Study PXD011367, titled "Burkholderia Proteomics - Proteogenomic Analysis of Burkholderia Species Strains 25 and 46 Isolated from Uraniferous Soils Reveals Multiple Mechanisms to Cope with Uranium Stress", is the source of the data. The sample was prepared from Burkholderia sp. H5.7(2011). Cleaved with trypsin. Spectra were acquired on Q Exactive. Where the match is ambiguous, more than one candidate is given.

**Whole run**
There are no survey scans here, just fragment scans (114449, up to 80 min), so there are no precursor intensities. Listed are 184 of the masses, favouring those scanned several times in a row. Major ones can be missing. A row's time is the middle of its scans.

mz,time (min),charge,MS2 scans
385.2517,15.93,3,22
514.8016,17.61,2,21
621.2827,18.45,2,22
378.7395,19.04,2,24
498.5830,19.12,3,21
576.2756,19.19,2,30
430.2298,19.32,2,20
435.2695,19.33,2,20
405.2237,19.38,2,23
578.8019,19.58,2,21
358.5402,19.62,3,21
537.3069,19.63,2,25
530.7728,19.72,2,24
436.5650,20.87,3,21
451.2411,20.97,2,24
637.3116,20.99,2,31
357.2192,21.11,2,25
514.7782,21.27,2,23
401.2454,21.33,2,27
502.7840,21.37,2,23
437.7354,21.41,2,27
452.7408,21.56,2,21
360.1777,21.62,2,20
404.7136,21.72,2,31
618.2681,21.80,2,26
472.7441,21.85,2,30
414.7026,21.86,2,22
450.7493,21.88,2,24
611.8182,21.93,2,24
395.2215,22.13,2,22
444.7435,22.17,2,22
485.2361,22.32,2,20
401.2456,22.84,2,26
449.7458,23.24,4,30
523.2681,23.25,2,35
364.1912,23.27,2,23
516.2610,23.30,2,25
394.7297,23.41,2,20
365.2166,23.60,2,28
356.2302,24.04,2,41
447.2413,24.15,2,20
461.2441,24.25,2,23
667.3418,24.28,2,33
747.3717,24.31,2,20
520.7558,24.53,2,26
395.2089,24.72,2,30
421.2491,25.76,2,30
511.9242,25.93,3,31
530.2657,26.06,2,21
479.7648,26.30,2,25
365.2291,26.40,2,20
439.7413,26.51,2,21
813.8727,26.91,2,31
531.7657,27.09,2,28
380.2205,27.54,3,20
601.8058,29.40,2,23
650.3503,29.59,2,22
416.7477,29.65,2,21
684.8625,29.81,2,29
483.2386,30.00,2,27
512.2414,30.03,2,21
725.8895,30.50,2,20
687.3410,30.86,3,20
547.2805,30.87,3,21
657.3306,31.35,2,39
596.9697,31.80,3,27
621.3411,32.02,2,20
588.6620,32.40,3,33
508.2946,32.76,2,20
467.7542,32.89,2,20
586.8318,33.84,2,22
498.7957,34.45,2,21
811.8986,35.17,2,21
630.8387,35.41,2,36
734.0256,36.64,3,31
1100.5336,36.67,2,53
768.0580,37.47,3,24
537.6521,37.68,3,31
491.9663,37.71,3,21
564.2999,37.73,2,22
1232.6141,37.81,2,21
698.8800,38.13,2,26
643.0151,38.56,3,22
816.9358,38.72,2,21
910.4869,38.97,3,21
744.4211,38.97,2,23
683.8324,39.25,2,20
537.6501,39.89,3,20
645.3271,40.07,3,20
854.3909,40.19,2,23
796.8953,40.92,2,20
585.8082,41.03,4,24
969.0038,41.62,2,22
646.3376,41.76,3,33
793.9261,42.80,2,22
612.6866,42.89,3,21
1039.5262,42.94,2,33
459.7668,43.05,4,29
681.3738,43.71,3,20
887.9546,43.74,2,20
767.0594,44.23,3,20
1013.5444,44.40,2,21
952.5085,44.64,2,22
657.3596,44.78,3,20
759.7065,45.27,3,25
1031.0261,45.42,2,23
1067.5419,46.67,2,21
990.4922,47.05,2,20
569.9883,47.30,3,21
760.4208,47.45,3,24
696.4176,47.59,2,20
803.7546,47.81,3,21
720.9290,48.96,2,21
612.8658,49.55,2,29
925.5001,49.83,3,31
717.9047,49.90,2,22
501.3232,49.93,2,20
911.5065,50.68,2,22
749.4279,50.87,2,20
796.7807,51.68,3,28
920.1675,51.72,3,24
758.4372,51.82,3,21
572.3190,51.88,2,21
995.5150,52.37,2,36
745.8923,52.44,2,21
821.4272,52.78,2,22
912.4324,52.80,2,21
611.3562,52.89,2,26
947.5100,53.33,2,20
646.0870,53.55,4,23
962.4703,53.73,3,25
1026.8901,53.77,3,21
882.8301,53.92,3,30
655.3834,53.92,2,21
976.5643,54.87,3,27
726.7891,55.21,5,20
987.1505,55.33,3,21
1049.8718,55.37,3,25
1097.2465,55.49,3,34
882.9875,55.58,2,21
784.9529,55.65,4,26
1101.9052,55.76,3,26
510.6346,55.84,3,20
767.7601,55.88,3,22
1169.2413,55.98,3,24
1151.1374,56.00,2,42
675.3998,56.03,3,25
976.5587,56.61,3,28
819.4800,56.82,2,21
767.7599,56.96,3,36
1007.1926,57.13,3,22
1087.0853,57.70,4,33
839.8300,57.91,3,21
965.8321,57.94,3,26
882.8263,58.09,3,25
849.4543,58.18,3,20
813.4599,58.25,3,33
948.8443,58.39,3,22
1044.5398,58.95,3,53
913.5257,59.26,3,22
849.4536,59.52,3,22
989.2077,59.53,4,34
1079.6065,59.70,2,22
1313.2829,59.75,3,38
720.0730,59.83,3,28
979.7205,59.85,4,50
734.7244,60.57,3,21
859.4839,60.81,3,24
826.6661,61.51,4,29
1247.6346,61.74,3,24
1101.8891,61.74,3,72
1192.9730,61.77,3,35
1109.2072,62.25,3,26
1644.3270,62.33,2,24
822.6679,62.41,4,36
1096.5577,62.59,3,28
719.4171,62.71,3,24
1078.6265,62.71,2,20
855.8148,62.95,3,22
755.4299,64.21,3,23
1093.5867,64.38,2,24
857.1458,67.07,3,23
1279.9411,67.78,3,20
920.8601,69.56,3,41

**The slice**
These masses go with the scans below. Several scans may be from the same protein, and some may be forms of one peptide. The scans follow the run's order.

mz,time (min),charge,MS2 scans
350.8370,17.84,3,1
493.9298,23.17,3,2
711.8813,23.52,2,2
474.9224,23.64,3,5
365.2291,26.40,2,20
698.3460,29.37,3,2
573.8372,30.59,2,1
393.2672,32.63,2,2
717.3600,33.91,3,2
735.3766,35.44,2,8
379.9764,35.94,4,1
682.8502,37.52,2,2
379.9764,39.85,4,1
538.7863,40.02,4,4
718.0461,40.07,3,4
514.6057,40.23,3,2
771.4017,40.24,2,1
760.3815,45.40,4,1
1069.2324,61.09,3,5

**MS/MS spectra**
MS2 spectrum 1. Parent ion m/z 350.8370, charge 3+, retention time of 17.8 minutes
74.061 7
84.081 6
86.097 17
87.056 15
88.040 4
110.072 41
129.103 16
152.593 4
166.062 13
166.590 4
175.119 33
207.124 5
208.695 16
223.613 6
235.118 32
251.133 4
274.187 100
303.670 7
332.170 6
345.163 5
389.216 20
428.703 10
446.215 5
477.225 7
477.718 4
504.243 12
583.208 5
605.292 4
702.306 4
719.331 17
Peak labels:
* 175.119 = y(1)
* 274.187 = y(2)
* 389.216 = y(3)
* 504.243 = y(4)
* 605.292 = y(5)
* 719.331 = y(6)
* 428.703 = y(7)^2
* 477.225 = y(8)^2
* 332.170 = b(3)
* 166.590 = b(3)^2
* 446.215 = b(4)
* 223.613 = b(4)^2
* 702.306 = y(6)-NH3
* 345.163 = prec-NH3^3
* 207.124 = int PH-CO
* 235.118 = int PH
* 74.061 = immonium T
* 87.056 = immonium N
* 88.040 = immonium D
* 110.072 = immonium H
Best candidate: PPHNTDDVR
Confidence in the match: 99%
Lower-ranked matches: none close

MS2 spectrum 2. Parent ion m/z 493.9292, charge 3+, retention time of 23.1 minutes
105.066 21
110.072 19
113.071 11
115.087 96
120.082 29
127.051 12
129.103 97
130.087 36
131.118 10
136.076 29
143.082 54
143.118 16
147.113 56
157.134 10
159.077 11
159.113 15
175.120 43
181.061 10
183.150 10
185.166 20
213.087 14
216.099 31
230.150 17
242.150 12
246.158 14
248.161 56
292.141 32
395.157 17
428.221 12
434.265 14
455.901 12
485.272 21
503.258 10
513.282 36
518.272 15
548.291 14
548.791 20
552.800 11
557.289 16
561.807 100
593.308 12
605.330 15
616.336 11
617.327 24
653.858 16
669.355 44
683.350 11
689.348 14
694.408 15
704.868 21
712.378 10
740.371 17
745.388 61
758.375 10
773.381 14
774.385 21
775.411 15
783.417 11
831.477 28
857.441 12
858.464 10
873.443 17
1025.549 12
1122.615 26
Peak labels:
* 147.113 = y(1)
* 248.161 = y(2)
* 434.265 = y(4)
* 694.408 = y(6)
* 831.477 = y(7)
* 1025.549 = y(8)
* 513.282 = y(8)^2
* 1122.615 = y(9)
* 561.807 = y(9)^2
* 669.355 = y(11)^2
* 704.868 = y(12)^2
* 143.082 = b(2)
* 129.103 = y(1)-H2O
* 130.087 = y(1)-NH3
* 230.150 = y(2)-H2O
* 552.800 = y(9)-H2O^2
* 617.327 = y(10)-NH3^2
* 115.087 = a(2)
* 159.077 = int AS
* 216.099 = int SQ
* 292.141 = int PH[Carbamidomethyl]
* 110.072 = immonium H
* 120.082 = immonium F
Best candidate: AASQPH[Carbamidomethyl]HFLSVTK
Confidence in the match: 85%
Lower-ranked matches: none close

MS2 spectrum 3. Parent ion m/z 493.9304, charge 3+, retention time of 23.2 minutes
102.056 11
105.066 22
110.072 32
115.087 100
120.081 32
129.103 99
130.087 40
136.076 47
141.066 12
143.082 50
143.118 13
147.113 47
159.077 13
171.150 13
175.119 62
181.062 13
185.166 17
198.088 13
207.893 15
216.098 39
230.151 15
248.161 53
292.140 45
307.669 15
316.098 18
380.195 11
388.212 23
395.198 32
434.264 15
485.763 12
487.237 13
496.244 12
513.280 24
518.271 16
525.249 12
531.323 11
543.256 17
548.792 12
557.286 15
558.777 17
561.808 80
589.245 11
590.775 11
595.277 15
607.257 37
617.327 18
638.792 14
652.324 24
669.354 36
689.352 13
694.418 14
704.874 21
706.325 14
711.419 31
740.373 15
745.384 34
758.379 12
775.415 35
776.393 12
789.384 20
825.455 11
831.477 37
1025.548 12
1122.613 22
The same precursor as scan 2 and at about the same time. Recurring here: scan 2's y(6), y(7), y(8), y(8)^2, y(9), y(9)^2, y(11)^2 and y(12)^2.
Peak labels:
* 147.113 = y(1)
* 248.161 = y(2)
* 434.264 = y(4)
* 694.418 = y(6)
* 831.477 = y(7)
* 1025.548 = y(8)
* 513.280 = y(8)^2
* 1122.613 = y(9)
* 561.808 = y(9)^2
* 669.354 = y(11)^2
* 704.874 = y(12)^2
* 143.082 = b(2)
* 129.103 = y(1)-H2O
* 130.087 = y(1)-NH3
* 230.151 = y(2)-H2O
* 617.327 = y(10)-NH3^2
* 115.087 = a(2)
* 689.352 = int PH[Carbamidomethyl]HFL
* 110.072 = immonium H
* 120.081 = immonium F
Best candidate: AASQPH[Carbamidomethyl]HFLSVTK
Confidence in the match: 90%
Lower-ranked matches: none close

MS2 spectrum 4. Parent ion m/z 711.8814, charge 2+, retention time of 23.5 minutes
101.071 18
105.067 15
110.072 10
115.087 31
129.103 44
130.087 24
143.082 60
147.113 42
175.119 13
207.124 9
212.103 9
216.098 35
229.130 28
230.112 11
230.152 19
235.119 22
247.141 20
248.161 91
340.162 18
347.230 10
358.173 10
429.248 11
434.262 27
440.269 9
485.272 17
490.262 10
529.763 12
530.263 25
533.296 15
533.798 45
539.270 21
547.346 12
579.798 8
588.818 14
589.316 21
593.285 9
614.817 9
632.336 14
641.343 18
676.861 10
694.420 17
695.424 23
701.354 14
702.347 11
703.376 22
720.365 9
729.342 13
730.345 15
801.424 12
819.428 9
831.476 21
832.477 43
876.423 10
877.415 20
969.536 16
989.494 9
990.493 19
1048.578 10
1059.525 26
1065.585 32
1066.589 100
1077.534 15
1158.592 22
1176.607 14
Relative to scan 2, the neutral mass is about 57.02 Da lighter. The peaks in common include that scan's b(2), y(1), y(2), y(4), y(6) and y(7). Moved by the same mass, divided by the ion's charge: that scan's y(9) to 1065.585, y(9)^2 to 533.296.
Peak labels:
* 147.113 = y(1)
* 248.161 = y(2)
* 347.230 = y(3)
* 434.262 = y(4)
* 547.346 = y(5)
* 694.420 = y(6)
* 831.476 = y(7)
* 1065.585 = y(9)
* 533.296 = y(9)^2
* 143.082 = b(2)
* 230.112 = b(3)
* 358.173 = b(4)
* 729.342 = b(7)
* 876.423 = b(8)
* 989.494 = b(9)
* 129.103 = y(1)-H2O
* 130.087 = y(1)-NH3
* 230.152 = y(2)-H2O
* 1176.607 = y(10)-NH3
* 588.818 = y(10)-NH3^2
* 632.336 = y(11)-NH3^2
* 212.103 = b(3)-H2O
* 340.162 = b(4)-H2O
* 529.763 = b(10)-H2O^2
* 115.087 = a(2)
* 701.354 = a(7)
* 207.124 = int PH-CO
* 216.098 = int SQ
* 235.119 = int PH
* 101.071 = immonium Q
* 110.072 = immonium H
* 589.316 = y(10)-NH3^2+i
Best candidate: AASQPHHFLSVTK
Confidence in the match: 99%
Lower-ranked matches: none close

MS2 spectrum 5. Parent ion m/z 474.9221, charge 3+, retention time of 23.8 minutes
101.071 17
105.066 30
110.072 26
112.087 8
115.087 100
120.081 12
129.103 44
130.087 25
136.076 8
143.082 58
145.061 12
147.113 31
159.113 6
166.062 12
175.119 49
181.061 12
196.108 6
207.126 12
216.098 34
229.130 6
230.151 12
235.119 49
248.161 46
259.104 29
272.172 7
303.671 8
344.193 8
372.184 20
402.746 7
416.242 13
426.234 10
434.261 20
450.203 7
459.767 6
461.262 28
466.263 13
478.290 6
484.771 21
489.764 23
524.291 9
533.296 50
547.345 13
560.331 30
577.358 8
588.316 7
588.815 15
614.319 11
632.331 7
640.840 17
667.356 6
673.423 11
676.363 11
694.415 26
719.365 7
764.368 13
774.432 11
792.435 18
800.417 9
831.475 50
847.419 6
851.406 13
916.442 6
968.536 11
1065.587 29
Same neutral mass as scan 4, at another charge and at about the same time. Recurring here: scan 4's y(1), y(2), y(4), y(5), y(6), y(7), y(9) and y(9)^2.
Peak labels:
* 147.113 = y(1)
* 248.161 = y(2)
* 434.261 = y(4)
* 547.345 = y(5)
* 694.415 = y(6)
* 831.475 = y(7)
* 416.242 = y(7)^2
* 968.536 = y(8)
* 484.771 = y(8)^2
* 1065.587 = y(9)
* 533.296 = y(9)^2
* 640.840 = y(11)^2
* 676.363 = y(12)^2
* 143.082 = b(2)
* 129.103 = y(1)-H2O
* 130.087 = y(1)-NH3
* 230.151 = y(2)-H2O
* 524.291 = y(9)-H2O^2
* 588.316 = y(10)-H2O^2
* 588.815 = y(10)-NH3^2
* 632.331 = y(11)-NH3^2
* 667.356 = y(12)-H2O^2
* 115.087 = a(2)
* 207.126 = int PH-CO
* 216.098 = int SQ
* 235.119 = int PH
* 719.365 = int PHHFLS
* 101.071 = immonium Q
* 110.072 = immonium H
* 120.081 = immonium F
Best candidate: AASQPHHFLSVTK
Confidence in the match: 99%
Lower-ranked matches: none close

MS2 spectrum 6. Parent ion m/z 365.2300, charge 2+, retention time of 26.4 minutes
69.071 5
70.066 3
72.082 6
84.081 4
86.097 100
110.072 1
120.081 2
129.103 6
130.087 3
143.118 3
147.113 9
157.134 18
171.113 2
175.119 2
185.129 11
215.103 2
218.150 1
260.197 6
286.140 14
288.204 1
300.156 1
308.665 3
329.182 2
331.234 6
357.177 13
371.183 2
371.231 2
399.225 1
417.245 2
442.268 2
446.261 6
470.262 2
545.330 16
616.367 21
Peak labels:
* 147.113 = y(1)
* 260.197 = y(2)
* 331.234 = y(3)
* 446.261 = y(4)
* 545.330 = y(5)
* 616.367 = y(6)
* 185.129 = b(2)
* 399.225 = b(4)
* 470.262 = b(5)
* 129.103 = y(1)-H2O
* 130.087 = y(1)-NH3
* 157.134 = a(2)
* 371.231 = a(4)
* 442.268 = a(5)
* 143.118 = int AV-CO
* 171.113 = int AV
* 215.103 = int VD
* 286.140 = int AVD
* 300.156 = int DAI
* 357.177 = int AVDA
* 72.082 = immonium V
* 84.081 = immonium K-NH3
* 86.097 = immonium L/I
Best candidate: IAVDAIK
Confidence in the match: 95%
Lower-ranked matches: none close

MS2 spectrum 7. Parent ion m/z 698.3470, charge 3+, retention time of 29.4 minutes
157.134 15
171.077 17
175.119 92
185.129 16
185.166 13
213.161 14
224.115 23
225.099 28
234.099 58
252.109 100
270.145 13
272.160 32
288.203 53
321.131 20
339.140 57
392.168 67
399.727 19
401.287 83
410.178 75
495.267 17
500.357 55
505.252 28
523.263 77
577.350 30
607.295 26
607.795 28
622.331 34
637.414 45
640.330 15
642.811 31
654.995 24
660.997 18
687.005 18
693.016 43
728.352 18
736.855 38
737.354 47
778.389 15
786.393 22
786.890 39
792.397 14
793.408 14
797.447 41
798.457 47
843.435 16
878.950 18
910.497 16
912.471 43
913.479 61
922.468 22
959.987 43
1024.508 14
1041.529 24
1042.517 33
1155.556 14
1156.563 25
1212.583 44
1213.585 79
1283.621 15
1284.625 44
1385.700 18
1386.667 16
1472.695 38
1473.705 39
Peak labels:
* 175.119 = y(1)
* 288.203 = y(2)
* 401.287 = y(3)
* 500.357 = y(4)
* 637.414 = y(5)
* 797.447 = y(6)
* 912.471 = y(7)
* 1155.556 = y(9)
* 1212.583 = y(10)
* 1283.621 = y(11)
* 252.109 = b(3)
* 339.140 = b(4)
* 410.178 = b(5)
* 523.263 = b(6)
* 622.331 = b(7)
* 234.099 = b(3)-H2O
* 321.131 = b(4)-H2O
* 392.168 = b(5)-H2O
* 505.252 = b(6)-H2O
* 792.397 = b(9)-H2O
* 224.115 = a(3)
* 495.267 = a(6)
* 157.134 = int AI-CO
* 185.129 = int AI
* 185.166 = int IV-CO
* 213.161 = int IV
* 225.099 = int HS
* 272.160 = int SAI
Best candidate: GGHSAIVSTAGNEDC[Carbamidomethyl]HVILR
Confidence in the match: 99%
Lower-ranked matches: none close

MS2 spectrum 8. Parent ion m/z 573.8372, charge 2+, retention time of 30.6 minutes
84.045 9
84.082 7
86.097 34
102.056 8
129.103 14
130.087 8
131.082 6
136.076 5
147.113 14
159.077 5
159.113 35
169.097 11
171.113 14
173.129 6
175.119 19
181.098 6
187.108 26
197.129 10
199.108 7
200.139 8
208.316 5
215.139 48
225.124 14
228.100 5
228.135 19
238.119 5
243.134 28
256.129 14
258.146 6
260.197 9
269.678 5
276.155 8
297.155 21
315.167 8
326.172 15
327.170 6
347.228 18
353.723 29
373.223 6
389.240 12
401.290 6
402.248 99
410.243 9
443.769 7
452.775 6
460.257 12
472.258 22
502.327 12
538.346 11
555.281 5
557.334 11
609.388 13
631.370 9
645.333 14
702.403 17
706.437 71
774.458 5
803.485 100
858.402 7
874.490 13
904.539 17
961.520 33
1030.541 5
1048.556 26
Peak labels:
* 175.119 = y(1)
* 401.290 = y(3)
* 538.346 = y(4)
* 609.388 = y(5)
* 706.437 = y(6)
* 353.723 = y(6)^2
* 803.485 = y(7)
* 402.248 = y(7)^2
* 904.539 = y(8)
* 452.775 = y(8)^2
* 243.134 = b(2)
* 443.769 = y(8)-H2O^2
* 225.124 = b(2)-H2O
* 326.172 = b(3)-H2O
* 102.056 = a(1)
* 215.139 = a(2)
* 169.097 = int PA
* 171.113 = int TP-CO
* 181.098 = int TP-H2O
* 199.108 = int TP
* 84.045 = immonium E-H2O
* 86.097 = immonium L/I
Best candidate: ELTPPAHLIR
Confidence in the match: 99%
Lower-ranked matches: none close

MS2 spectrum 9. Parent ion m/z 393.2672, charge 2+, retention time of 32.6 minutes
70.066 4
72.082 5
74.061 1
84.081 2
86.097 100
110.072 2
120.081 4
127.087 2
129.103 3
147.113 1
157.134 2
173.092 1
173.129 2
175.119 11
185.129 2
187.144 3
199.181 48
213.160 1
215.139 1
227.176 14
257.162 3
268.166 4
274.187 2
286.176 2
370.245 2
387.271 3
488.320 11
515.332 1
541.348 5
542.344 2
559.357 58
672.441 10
Peak labels:
* 175.119 = y(1)
* 274.187 = y(2)
* 387.271 = y(3)
* 488.320 = y(4)
* 559.357 = y(5)
* 672.441 = y(6)
* 227.176 = b(2)
* 257.162 = y(2)-NH3
* 370.245 = y(3)-NH3
* 541.348 = y(5)-H2O
* 199.181 = a(2)
* 157.134 = int LA-CO
* 173.092 = int AT
* 185.129 = int LA
* 187.144 = int TL-CO
* 213.160 = int LV
* 215.139 = int TL
* 268.166 = int LAT-H2O
* 286.176 = int LAT
* 72.082 = immonium V
* 74.061 = immonium T
* 86.097 = immonium L/I
Best candidate: LLATLVR
Confidence in the match: 99%
Lower-ranked matches: none close

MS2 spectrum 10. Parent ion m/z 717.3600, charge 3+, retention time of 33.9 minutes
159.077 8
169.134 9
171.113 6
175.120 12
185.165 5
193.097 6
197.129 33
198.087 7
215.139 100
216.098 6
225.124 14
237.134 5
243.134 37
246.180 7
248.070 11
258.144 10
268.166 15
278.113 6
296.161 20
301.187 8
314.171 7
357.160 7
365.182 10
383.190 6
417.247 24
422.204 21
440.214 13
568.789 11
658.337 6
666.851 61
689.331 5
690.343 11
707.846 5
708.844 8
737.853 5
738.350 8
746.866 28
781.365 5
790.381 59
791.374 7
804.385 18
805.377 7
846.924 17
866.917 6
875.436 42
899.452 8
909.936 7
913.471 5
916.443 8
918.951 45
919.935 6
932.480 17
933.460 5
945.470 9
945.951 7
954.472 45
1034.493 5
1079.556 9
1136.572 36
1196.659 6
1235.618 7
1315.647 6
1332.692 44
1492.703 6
Peak labels:
* 246.180 = y(2)
* 417.247 = y(4)
* 690.343 = y(7)
* 804.385 = y(8)
* 932.480 = y(9)
* 1079.556 = y(10)
* 1136.572 = y(11)
* 568.789 = y(11)^2
* 1332.692 = y(13)
* 666.851 = y(13)^2
* 746.866 = y(14)^2
* 790.381 = y(15)^2
* 846.924 = y(16)^2
* 875.436 = y(17)^2
* 918.951 = y(18)^2
* 954.472 = y(19)^2
* 243.134 = b(2)
* 314.171 = b(3)
* 658.337 = b(7)
* 737.853 = y(14)-H2O^2
* 738.350 = y(14)-NH3^2
* 866.917 = y(17)-NH3^2
* 909.936 = y(18)-H2O^2
* 945.470 = y(19)-H2O^2
* 945.951 = y(19)-NH3^2
* 225.124 = b(2)-H2O
* 296.161 = b(3)-H2O
* 383.190 = b(4)-H2O
* 440.214 = b(5)-H2O
* 215.139 = a(2)
* 159.077 = int AS
* 169.134 = int PV-CO
* 171.113 = int GL
* 197.129 = int PV
* 198.087 = int ASG-H2O
* 216.098 = int ASG
* 248.070 = int SC[Carbamidomethyl]
* 258.144 = int SGL
* 357.160 = int C[Carbamidomethyl]PV
Best candidate: ELASGLSC[Carbamidomethyl]PVGFKNGTDGNVK
Confidence in the match: 99%
Lower-ranked matches: none close

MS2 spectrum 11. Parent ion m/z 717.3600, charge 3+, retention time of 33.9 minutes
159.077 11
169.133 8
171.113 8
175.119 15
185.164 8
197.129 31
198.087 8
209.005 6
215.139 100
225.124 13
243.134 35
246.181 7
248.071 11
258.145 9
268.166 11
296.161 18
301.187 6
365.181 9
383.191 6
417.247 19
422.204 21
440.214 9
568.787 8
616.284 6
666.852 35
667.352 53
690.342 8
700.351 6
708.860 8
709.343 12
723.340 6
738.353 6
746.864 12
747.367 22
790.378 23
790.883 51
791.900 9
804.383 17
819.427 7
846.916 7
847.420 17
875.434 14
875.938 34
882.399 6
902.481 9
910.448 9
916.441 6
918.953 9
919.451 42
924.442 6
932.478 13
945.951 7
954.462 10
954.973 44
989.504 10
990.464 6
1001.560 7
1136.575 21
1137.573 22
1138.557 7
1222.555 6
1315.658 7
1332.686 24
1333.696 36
Same precursor as scan 10 and at about the same time. The peaks in common include scan 10's y(13), y(13)^2, y(14)^2, y(15)^2, y(16)^2, y(17)^2, y(18)^2 and y(19)^2.
Peak labels:
* 246.181 = y(2)
* 417.247 = y(4)
* 690.342 = y(7)
* 804.383 = y(8)
* 932.478 = y(9)
* 1136.575 = y(11)
* 568.787 = y(11)^2
* 1332.686 = y(13)
* 666.852 = y(13)^2
* 746.864 = y(14)^2
* 790.378 = y(15)^2
* 846.916 = y(16)^2
* 875.434 = y(17)^2
* 918.953 = y(18)^2
* 954.462 = y(19)^2
* 243.134 = b(2)
* 616.284 = y(6)-NH3
* 1315.658 = y(13)-NH3
* 738.353 = y(14)-NH3^2
* 910.448 = y(18)-NH3^2
* 945.951 = y(19)-NH3^2
* 225.124 = b(2)-H2O
* 296.161 = b(3)-H2O
* 383.191 = b(4)-H2O
* 440.214 = b(5)-H2O
* 215.139 = a(2)
* 159.077 = int AS
* 169.133 = int PV-CO
* 171.113 = int GL
* 197.129 = int PV
* 248.071 = int SC[Carbamidomethyl]
* 258.145 = int SGL
* 667.352 = y(13)^2+i
* 1137.573 = y(11)+i
* 1333.696 = y(13)+i
Best candidate: ELASGLSC[Carbamidomethyl]PVGFKNGTDGNVK
Confidence in the match: 99%
Lower-ranked matches: none close

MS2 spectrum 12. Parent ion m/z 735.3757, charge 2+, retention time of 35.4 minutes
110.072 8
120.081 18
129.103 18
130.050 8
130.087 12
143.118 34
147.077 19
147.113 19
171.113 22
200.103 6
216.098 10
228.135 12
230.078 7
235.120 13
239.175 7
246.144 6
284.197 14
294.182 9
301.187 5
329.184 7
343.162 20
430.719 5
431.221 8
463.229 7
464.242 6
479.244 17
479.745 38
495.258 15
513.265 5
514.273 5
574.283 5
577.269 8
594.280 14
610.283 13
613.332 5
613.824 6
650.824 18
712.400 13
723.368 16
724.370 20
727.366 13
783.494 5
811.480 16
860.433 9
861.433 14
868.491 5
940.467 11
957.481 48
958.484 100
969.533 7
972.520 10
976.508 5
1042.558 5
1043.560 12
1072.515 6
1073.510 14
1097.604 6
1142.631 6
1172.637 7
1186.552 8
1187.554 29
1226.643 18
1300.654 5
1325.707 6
Peak labels:
* 147.113 = y(1)
* 294.182 = y(2)
* 495.258 = y(4)
* 610.283 = y(5)
* 723.368 = y(6)
* 860.433 = y(7)
* 430.719 = y(7)^2
* 957.481 = y(8)
* 479.244 = y(8)^2
* 1072.515 = y(9)
* 1186.552 = y(10)
* 171.113 = b(2)
* 284.197 = b(3)
* 513.265 = b(5)
* 129.103 = y(1)-H2O
* 130.087 = y(1)-NH3
* 143.118 = a(2)
* 343.162 = int IND
* 463.229 = int DPHL
* 110.072 = immonium H
* 120.081 = immonium F
Best candidate: GLINDPHLDNSFK
Confidence in the match: 99%
Lower-ranked matches: none close

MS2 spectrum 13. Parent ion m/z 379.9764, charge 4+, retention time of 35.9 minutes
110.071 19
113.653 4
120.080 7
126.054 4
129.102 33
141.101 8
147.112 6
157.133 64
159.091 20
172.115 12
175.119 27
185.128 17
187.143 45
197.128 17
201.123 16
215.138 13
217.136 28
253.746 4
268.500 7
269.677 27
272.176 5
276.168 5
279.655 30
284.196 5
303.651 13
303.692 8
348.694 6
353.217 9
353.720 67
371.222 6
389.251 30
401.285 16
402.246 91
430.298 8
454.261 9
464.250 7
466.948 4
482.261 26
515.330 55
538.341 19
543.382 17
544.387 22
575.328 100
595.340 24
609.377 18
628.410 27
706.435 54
Against scan 8, this peptide measures about 370.22 Da heavier. Shared peaks include scan 8's y(1), y(3), y(4), y(5), y(6), y(6)^2 and y(7)^2.
Peak labels:
* 175.119 = y(1)
* 401.285 = y(3)
* 538.341 = y(4)
* 269.677 = y(4)^2
* 609.377 = y(5)
* 706.435 = y(6)
* 353.720 = y(6)^2
* 402.246 = y(7)^2
* 268.500 = y(7)^3
* 371.222 = b(3)
* 353.217 = b(3)-H2O
* 482.261 = b(4)-H2O
* 595.340 = b(5)-H2O
* 348.694 = b(6)-H2O^2
* 215.138 = a(2)
* 110.071 = immonium H
Best candidate: ELKELTPPAHLIR
Confidence in the match: 99%
Lower-ranked matches: none close

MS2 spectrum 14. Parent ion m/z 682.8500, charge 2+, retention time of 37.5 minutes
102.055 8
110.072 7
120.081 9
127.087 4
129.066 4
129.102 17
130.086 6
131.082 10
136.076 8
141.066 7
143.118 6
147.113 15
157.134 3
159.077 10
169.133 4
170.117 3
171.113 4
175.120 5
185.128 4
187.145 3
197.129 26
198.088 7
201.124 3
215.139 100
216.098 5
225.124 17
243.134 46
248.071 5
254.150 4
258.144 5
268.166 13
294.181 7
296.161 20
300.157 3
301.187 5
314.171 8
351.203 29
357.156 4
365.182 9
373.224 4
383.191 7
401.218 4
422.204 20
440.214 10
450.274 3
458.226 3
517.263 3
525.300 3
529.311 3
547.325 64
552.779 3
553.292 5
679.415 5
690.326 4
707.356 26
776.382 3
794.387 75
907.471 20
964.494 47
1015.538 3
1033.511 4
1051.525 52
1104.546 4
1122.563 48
Relative to scan 10, the neutral mass is about 785.37 Da lighter. The peaks in common include that scan's b(2) and b(3). Moved by the same mass: scan 10's y(9) to 147.113 (y(1) here), y(10) to 294.181 (y(2) here), y(11) to 351.203 (y(3) here), y(13) to 547.325 (y(5) here).
Peak labels:
* 147.113 = y(1)
* 294.181 = y(2)
* 351.203 = y(3)
* 450.274 = y(4)
* 547.325 = y(5)
* 707.356 = y(6)
* 794.387 = y(7)
* 907.471 = y(8)
* 964.494 = y(9)
* 1051.525 = y(10)
* 1122.563 = y(11)
* 243.134 = b(2)
* 314.171 = b(3)
* 458.226 = b(5)
* 129.102 = y(1)-H2O
* 130.086 = y(1)-NH3
* 690.326 = y(6)-NH3
* 776.382 = y(7)-H2O
* 1033.511 = y(10)-H2O
* 517.263 = y(10)-H2O^2
* 1104.546 = y(11)-H2O
* 552.779 = y(11)-H2O^2
* 225.124 = b(2)-H2O
* 296.161 = b(3)-H2O
* 383.191 = b(4)-H2O
* 440.214 = b(5)-H2O
* 102.055 = a(1)
* 215.139 = a(2)
* 131.082 = int AS-CO
* 141.066 = int AS-H2O
* 143.118 = int GL-CO
* 157.134 = int LA-CO
* 159.077 = int AS
* 169.133 = int PV-CO
* 171.113 = int GL
* 185.128 = int LA
* 197.129 = int PV
* 198.088 = int ASG-H2O
* 201.124 = int LS
* 216.098 = int ASG
* 248.071 = int SC[Carbamidomethyl]
* 254.150 = int PVG
* 258.144 = int SGL
* 401.218 = int PVGF
* 120.081 = immonium F
Best candidate: ELASGLSC[Carbamidomethyl]PVGFK
Confidence in the match: 99%
Lower-ranked matches: none close

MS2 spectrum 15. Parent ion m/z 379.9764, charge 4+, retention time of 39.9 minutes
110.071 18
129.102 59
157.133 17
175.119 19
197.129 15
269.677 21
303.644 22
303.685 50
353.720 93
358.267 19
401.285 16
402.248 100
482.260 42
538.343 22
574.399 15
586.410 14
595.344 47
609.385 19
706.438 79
Same precursor as scan 13, but 4 min later. The peaks in common include scan 13's y(1), y(3), y(4), y(4)^2, y(5), y(6), y(6)^2 and y(7)^2.
Peak labels:
* 175.119 = y(1)
* 401.285 = y(3)
* 538.343 = y(4)
* 269.677 = y(4)^2
* 609.385 = y(5)
* 706.438 = y(6)
* 353.720 = y(6)^2
* 402.248 = y(7)^2
* 482.260 = b(4)-H2O
* 595.344 = b(5)-H2O
* 110.071 = immonium H
Best candidate: ELKELTPPAHLIR
Confidence in the match: 99%
Lower-ranked matches: none close

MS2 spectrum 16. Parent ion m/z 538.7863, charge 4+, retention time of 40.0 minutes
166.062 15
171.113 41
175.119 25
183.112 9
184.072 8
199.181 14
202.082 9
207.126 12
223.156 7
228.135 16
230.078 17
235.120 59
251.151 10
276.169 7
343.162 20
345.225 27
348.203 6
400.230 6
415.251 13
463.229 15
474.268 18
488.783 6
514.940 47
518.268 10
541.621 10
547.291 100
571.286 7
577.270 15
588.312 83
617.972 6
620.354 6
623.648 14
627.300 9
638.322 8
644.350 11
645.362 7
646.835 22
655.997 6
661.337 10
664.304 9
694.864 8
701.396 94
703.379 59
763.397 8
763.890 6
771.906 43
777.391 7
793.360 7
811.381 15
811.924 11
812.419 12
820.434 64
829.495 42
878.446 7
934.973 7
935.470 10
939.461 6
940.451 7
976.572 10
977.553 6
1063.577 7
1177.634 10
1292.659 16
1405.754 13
Compared with scan 12, this peptide measures about 682.38 Da heavier. Shared peaks include scan 12's b(2). Moved by the same mass, divided by the ion's charge: scan 12's y(1) to 829.495 (y(7) here), y(4) to 1177.634 (y(10) here), y(5) to 1292.659 (y(11) here), y(6) to 1405.754 (y(12) here), y(7)^2 to 771.906 (y(13)^2 here).
Peak labels:
* 175.119 = y(1)
* 345.225 = y(3)
* 474.268 = y(4)
* 588.312 = y(5)
* 701.396 = y(6)
* 829.495 = y(7)
* 415.251 = y(7)^2
* 488.783 = y(8)^2
* 1177.634 = y(10)
* 1292.659 = y(11)
* 646.835 = y(11)^2
* 1405.754 = y(12)
* 703.379 = y(12)^2
* 771.906 = y(13)^2
* 514.940 = y(13)^3
* 820.434 = y(14)^2
* 547.291 = y(14)^3
* 934.973 = y(16)^2
* 623.648 = y(16)^3
* 661.337 = y(17)^3
* 171.113 = b(2)
* 571.286 = y(5)-NH3
* 638.322 = y(11)-NH3^2
* 694.864 = y(12)-NH3^2
* 763.397 = y(13)-NH3^2
* 811.924 = y(14)-NH3^2
* 184.072 = int NS-H2O
* 202.082 = int NS
* 207.126 = int PH-CO
* 223.156 = int HL-CO
* 228.135 = int IN
* 230.078 = int ND
* 235.120 = int PH
* 251.151 = int HL
* 276.169 = int FK
* 343.162 = int IND
* 348.203 = int PHL
* 463.229 = int DPHL
* 664.304 = int PHLDNS
* 812.419 = y(14)-NH3^2+i
* 935.470 = y(16)^2+i
Best candidate: GLINDPHLDNSFKINEGLR
Confidence in the match: 99%
Lower-ranked matches: none close

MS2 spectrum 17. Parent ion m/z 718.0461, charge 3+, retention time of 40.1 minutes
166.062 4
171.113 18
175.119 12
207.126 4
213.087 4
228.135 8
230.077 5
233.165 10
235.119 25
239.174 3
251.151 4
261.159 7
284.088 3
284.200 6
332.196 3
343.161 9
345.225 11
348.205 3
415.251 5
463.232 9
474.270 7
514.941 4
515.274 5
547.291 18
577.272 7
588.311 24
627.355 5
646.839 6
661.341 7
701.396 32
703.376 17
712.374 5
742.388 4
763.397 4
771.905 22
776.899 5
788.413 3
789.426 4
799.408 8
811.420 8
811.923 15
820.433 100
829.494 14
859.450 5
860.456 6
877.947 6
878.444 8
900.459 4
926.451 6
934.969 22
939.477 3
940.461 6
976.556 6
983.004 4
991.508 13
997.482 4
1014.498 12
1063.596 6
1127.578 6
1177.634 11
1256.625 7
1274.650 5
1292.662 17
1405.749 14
Same neutral mass as scan 16, at another charge and at about the same time. Shared peaks include scan 16's y(11), y(11)^2, y(12), y(12)^2, y(13)^2, y(14)^2, y(16)^2 and y(17)^3.
Peak labels:
* 175.119 = y(1)
* 345.225 = y(3)
* 474.270 = y(4)
* 588.311 = y(5)
* 701.396 = y(6)
* 829.494 = y(7)
* 415.251 = y(7)^2
* 976.556 = y(8)
* 1063.596 = y(9)
* 1177.634 = y(10)
* 1292.662 = y(11)
* 646.839 = y(11)^2
* 1405.749 = y(12)
* 703.376 = y(12)^2
* 771.905 = y(13)^2
* 820.433 = y(14)^2
* 877.947 = y(15)^2
* 934.969 = y(16)^2
* 991.508 = y(17)^2
* 661.341 = y(17)^3
* 171.113 = b(2)
* 284.200 = b(3)
* 860.456 = b(8)
* 1274.650 = y(11)-H2O
* 763.397 = y(13)-NH3^2
* 811.420 = y(14)-H2O^2
* 811.923 = y(14)-NH3^2
* 926.451 = y(16)-NH3^2
* 983.004 = y(17)-NH3^2
* 712.374 = prec-NH3^3
* 207.126 = int PH-CO
* 213.087 = int DP
* 228.135 = int IN
* 230.077 = int ND
* 235.119 = int PH
* 251.151 = int HL
* 343.161 = int IND
* 348.205 = int PHL
* 463.232 = int DPHL
* 577.272 = int PHLDN
* 878.444 = y(15)^2+i
Best candidate: GLINDPHLDNSFKINEGLR
Confidence in the match: 99%
Lower-ranked matches: none close

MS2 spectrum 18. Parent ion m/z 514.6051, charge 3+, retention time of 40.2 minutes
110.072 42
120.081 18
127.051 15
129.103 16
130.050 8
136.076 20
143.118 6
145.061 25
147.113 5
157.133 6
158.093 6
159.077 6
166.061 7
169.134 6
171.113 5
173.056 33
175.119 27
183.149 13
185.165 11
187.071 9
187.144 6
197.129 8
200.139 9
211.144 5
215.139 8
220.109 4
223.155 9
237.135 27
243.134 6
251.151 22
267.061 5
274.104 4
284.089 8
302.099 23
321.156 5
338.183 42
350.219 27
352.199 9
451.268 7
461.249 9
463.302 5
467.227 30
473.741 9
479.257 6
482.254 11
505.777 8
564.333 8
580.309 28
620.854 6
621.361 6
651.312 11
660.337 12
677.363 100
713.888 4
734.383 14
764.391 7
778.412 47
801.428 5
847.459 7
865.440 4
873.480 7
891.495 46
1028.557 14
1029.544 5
Peak labels:
* 175.119 = y(1)
* 338.183 = y(2)
* 467.227 = y(3)
* 580.309 = y(4)
* 677.363 = y(5)
* 778.412 = y(6)
* 891.495 = y(7)
* 1028.557 = y(8)
* 620.854 = y(10)^2
* 713.888 = y(12)^2
* 173.056 = b(2)
* 302.099 = b(3)
* 651.312 = b(6)
* 764.391 = b(7)
* 865.440 = b(8)
* 158.093 = y(1)-NH3
* 321.156 = y(2)-NH3
* 660.337 = y(5)-NH3
* 873.480 = y(7)-H2O
* 505.777 = y(8)-H2O^2
* 284.089 = b(3)-H2O
* 145.061 = a(2)
* 274.104 = a(3)
* 159.077 = int GE-CO
* 183.149 = int PL-CO
* 187.071 = int GE
* 187.144 = int LT-CO
* 197.129 = int LT-H2O
* 211.144 = int PL
* 215.139 = int LT
* 223.155 = int HL-CO
* 237.135 = int VH
* 243.134 = int EI
* 251.151 = int HL
* 350.219 = int IVH
* 352.199 = int HLT
* 451.268 = int VHLT
* 463.302 = int IVHL
* 110.072 = immonium H
* 136.076 = immonium Y
* 621.361 = y(10)^2+i
Best candidate: DGEIVHLTPLEYR
Confidence in the match: 98%
Lower-ranked matches: none close

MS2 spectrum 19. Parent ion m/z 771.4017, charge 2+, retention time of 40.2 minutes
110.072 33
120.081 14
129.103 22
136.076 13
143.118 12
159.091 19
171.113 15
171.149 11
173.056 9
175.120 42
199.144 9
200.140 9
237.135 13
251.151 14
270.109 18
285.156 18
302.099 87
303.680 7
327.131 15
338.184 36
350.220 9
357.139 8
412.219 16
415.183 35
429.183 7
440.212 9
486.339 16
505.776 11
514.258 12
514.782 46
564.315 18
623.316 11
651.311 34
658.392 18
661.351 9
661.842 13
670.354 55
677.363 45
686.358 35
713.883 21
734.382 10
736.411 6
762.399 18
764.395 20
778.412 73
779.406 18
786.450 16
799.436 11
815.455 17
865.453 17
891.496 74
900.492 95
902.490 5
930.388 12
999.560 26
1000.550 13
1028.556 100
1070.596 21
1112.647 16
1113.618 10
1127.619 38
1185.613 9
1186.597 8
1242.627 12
The same neutral mass as scan 18, at another charge and at about the same time. Recurring here: that scan's b(6), b(7), y(1), y(2), y(5), y(6), y(7) and y(8).
Peak labels:
* 175.120 = y(1)
* 338.184 = y(2)
* 677.363 = y(5)
* 778.412 = y(6)
* 891.496 = y(7)
* 1028.556 = y(8)
* 514.782 = y(8)^2
* 1127.619 = y(9)
* 564.315 = y(9)^2
* 173.056 = b(2)
* 302.099 = b(3)
* 415.183 = b(4)
* 651.311 = b(6)
* 764.395 = b(7)
* 505.776 = y(8)-H2O^2
* 623.316 = a(6)
* 762.399 = prec-H2O^2
* 237.135 = int VH
* 251.151 = int HL
* 350.220 = int IVH
* 110.072 = immonium H
* 136.076 = immonium Y
Best candidate: DGEIVHLTPLEYR
Confidence in the match: 55%
Lower-ranked matches: DDAIVHLTPLEYR (confidence 45%)

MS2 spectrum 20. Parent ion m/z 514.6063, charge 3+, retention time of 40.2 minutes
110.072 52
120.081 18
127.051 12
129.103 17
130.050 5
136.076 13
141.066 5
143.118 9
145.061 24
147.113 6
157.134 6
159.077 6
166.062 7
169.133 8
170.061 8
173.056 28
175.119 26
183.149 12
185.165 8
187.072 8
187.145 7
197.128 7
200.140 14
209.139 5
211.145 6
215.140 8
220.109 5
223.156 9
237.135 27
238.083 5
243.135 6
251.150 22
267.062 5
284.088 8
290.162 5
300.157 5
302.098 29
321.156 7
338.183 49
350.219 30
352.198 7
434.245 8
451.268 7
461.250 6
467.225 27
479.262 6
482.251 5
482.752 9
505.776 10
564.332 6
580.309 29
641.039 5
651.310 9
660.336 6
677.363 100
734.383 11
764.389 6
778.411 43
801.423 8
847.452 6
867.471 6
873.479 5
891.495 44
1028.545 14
Same precursor as scan 18 and at about the same time. Shared peaks include that scan's y(1), y(2), y(3), y(4), y(5), y(6), y(7) and y(8).
Peak labels:
* 175.119 = y(1)
* 338.183 = y(2)
* 467.225 = y(3)
* 580.309 = y(4)
* 677.363 = y(5)
* 778.411 = y(6)
* 891.495 = y(7)
* 1028.545 = y(8)
* 173.056 = b(2)
* 302.098 = b(3)
* 651.310 = b(6)
* 764.389 = b(7)
* 321.156 = y(2)-NH3
* 660.336 = y(5)-NH3
* 873.479 = y(7)-H2O
* 505.776 = y(8)-H2O^2
* 284.088 = b(3)-H2O
* 145.061 = a(2)
* 159.077 = int GE-CO
* 183.149 = int PL-CO
* 187.072 = int GE
* 187.145 = int LT-CO
* 197.128 = int LT-H2O
* 209.139 = int VH-CO
* 211.145 = int PL
* 215.140 = int LT
* 223.156 = int HL-CO
* 237.135 = int VH
* 243.135 = int EI
* 251.150 = int HL
* 300.157 = int GEI
* 350.219 = int IVH
* 352.198 = int HLT
* 451.268 = int VHLT
* 479.262 = int EIVH
* 110.072 = immonium H
* 136.076 = immonium Y
Best candidate: DGEIVHLTPLEYR
Confidence in the match: 98%
Lower-ranked matches: none close

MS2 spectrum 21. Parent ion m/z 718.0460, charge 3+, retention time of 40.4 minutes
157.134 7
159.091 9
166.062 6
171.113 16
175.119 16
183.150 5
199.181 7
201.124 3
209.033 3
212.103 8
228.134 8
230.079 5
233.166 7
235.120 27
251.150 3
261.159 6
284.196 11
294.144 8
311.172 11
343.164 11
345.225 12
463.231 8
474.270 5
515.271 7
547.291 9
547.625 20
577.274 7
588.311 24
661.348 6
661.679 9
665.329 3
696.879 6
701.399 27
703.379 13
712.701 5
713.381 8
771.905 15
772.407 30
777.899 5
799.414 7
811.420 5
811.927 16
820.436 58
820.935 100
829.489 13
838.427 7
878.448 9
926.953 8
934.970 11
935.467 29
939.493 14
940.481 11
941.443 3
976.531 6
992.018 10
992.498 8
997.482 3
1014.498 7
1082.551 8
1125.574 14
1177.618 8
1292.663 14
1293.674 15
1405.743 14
Same neutral mass as scan 16, in a different charge state and at about the same time. Recurring here: scan 16's y(6), y(7), y(11), y(12), y(12)^2, y(13)^2, y(14)^2 and y(16)^2.
Peak labels:
* 175.119 = y(1)
* 345.225 = y(3)
* 474.270 = y(4)
* 588.311 = y(5)
* 701.399 = y(6)
* 829.489 = y(7)
* 1292.663 = y(11)
* 1405.743 = y(12)
* 703.379 = y(12)^2
* 771.905 = y(13)^2
* 820.436 = y(14)^2
* 934.970 = y(16)^2
* 171.113 = b(2)
* 284.196 = b(3)
* 811.420 = y(14)-H2O^2
* 811.927 = y(14)-NH3^2
* 343.164 = int IND
* 463.231 = int DPHL
* 577.274 = int PHLDN
* 820.935 = y(14)^2+i
* 1293.674 = y(11)+i
Best candidate: GLINDPHLDNSFKINEGLR
Confidence in the match: 99%
Lower-ranked matches: none close

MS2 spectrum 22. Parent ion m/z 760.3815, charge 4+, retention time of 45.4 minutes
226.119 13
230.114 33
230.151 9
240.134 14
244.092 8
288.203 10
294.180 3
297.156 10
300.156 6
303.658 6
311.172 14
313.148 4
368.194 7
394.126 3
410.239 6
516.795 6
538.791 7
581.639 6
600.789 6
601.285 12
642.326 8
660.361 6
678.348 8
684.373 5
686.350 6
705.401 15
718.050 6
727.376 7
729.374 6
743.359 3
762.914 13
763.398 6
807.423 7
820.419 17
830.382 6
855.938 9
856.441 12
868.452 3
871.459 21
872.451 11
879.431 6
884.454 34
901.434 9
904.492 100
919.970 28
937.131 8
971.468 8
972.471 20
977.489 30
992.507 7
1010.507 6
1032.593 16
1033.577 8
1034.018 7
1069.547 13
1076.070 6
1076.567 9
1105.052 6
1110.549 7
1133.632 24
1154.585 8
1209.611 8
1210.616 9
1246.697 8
Peak labels:
* 288.203 = y(2)
* 660.361 = y(6)
* 807.423 = y(7)
* 904.492 = y(8)
* 1032.593 = y(9)
* 516.795 = y(9)^2
* 1133.632 = y(10)
* 1246.697 = y(11)
* 705.401 = y(12)^2
* 762.914 = y(13)^2
* 820.419 = y(14)^2
* 855.938 = y(15)^2
* 884.454 = y(16)^2
* 919.970 = y(17)^2
* 977.489 = y(18)^2
* 1034.018 = y(19)^2
* 1069.547 = y(20)^2
* 1105.052 = y(21)^2
* 1154.585 = y(22)^2
* 937.131 = y(26)^3
* 230.114 = b(2)
* 830.382 = b(7)
* 901.434 = b(8)
* 972.471 = b(9)
* 600.789 = b(11)^2
* 230.151 = int TK
* 244.092 = int DAG
* 300.156 = int ALD
* 394.126 = int DDY
* 856.441 = y(15)^2+i
Best candidate: TQEDEKVAALDAGADDYLTKPFGVSELR
Confidence in the match: 99%
Lower-ranked matches: none close

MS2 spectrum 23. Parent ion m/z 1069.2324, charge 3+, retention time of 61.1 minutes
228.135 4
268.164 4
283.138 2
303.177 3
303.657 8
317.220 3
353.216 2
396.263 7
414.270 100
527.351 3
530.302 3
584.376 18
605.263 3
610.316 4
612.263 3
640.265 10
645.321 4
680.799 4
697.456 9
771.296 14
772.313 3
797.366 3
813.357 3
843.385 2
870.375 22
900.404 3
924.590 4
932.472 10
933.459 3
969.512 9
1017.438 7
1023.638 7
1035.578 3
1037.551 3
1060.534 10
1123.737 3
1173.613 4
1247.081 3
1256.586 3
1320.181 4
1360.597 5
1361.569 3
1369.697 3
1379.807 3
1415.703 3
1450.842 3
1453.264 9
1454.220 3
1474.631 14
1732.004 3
Peak labels: -
Best candidate: not identified

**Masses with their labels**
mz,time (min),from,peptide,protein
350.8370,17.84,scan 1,PPHNTDDVR,Phospho-2-dehydro-3-deoxyheptonate aldolase (A0A2S8J2N8)
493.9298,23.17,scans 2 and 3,AASQPH[Carbamidomethyl]HFLSVTK,Phospho-2-dehydro-3-deoxyheptonate aldolase (A0A2S8J2N8)
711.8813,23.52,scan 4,AASQPHHFLSVTK,Phospho-2-dehydro-3-deoxyheptonate aldolase (A0A2S8J2N8)
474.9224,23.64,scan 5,AASQPHHFLSVTK,Phospho-2-dehydro-3-deoxyheptonate aldolase (A0A2S8J2N8)
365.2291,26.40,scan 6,IAVDAIK,Phospho-2-dehydro-3-deoxyheptonate aldolase (A0A2S8J2N8)
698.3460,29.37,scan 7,GGHSAIVSTAGNEDC[Carbamidomethyl]HVILR,Phospho-2-dehydro-3-deoxyheptonate aldolase (A0A2S8J2N8)
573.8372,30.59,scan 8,ELTPPAHLIR,Phospho-2-dehydro-3-deoxyheptonate aldolase (A0A2S8J2N8)
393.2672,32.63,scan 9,LLATLVR,Two-component system response regulator KdpE (A0A2S8ITZ8)
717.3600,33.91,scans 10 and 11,ELASGLSC[Carbamidomethyl]PVGFKNGTDGNVK,Phospho-2-dehydro-3-deoxyheptonate aldolase (A0A2S8J2N8)
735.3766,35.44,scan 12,GLINDPHLDNSFK,Phospho-2-dehydro-3-deoxyheptonate aldolase (A0A2S8J2N8)
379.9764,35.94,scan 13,ELKELTPPAHLIR,Phospho-2-dehydro-3-deoxyheptonate aldolase (A0A2S8J2N8)
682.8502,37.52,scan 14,ELASGLSC[Carbamidomethyl]PVGFK,Phospho-2-dehydro-3-deoxyheptonate aldolase (A0A2S8J2N8)
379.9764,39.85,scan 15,ELKELTPPAHLIR,Phospho-2-dehydro-3-deoxyheptonate aldolase (A0A2S8J2N8)
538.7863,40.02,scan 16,GLINDPHLDNSFKINEGLR,Phospho-2-dehydro-3-deoxyheptonate aldolase (A0A2S8J2N8)
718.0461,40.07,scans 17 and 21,GLINDPHLDNSFKINEGLR,Phospho-2-dehydro-3-deoxyheptonate aldolase (A0A2S8J2N8)
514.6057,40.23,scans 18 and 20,DGEIVHLTPLEYR,Two-component system response regulator KdpE (A0A2S8ITZ8)
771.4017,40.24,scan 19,DGEIVHLTPLEYR (uncertain),"Two-component system response regulator KdpE (A0A2S8ITZ8), if the peptide is right"
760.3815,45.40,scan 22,TQEDEKVAALDAGADDYLTKPFGVSELR,Two-component system response regulator KdpE (A0A2S8ITZ8)
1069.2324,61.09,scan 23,unlabelled,-

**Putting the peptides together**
- Scans 1, 2, 3, 4, 5, 6, 7, 8, 10, 11, 12, 13, 14, 15, 16, 17 and 21: 10 peptides of Phospho-2-dehydro-3-deoxyheptonate aldolase (C5615_03345, A0A2S8J2N8, Burkholderia cepacia). These scans cover residues 2-10, 13-25, 107-125 and 175-235 of its 357 residues.
- Scans 9, 18, 20 and 22: 3 peptides of Two-component system response regulator KdpE (C5615_13830, A0A2S8ITZ8, Burkholderia cepacia). These scans cover residues 86-113 and 151-170 of its 232 residues. Scan 19 may belong here too.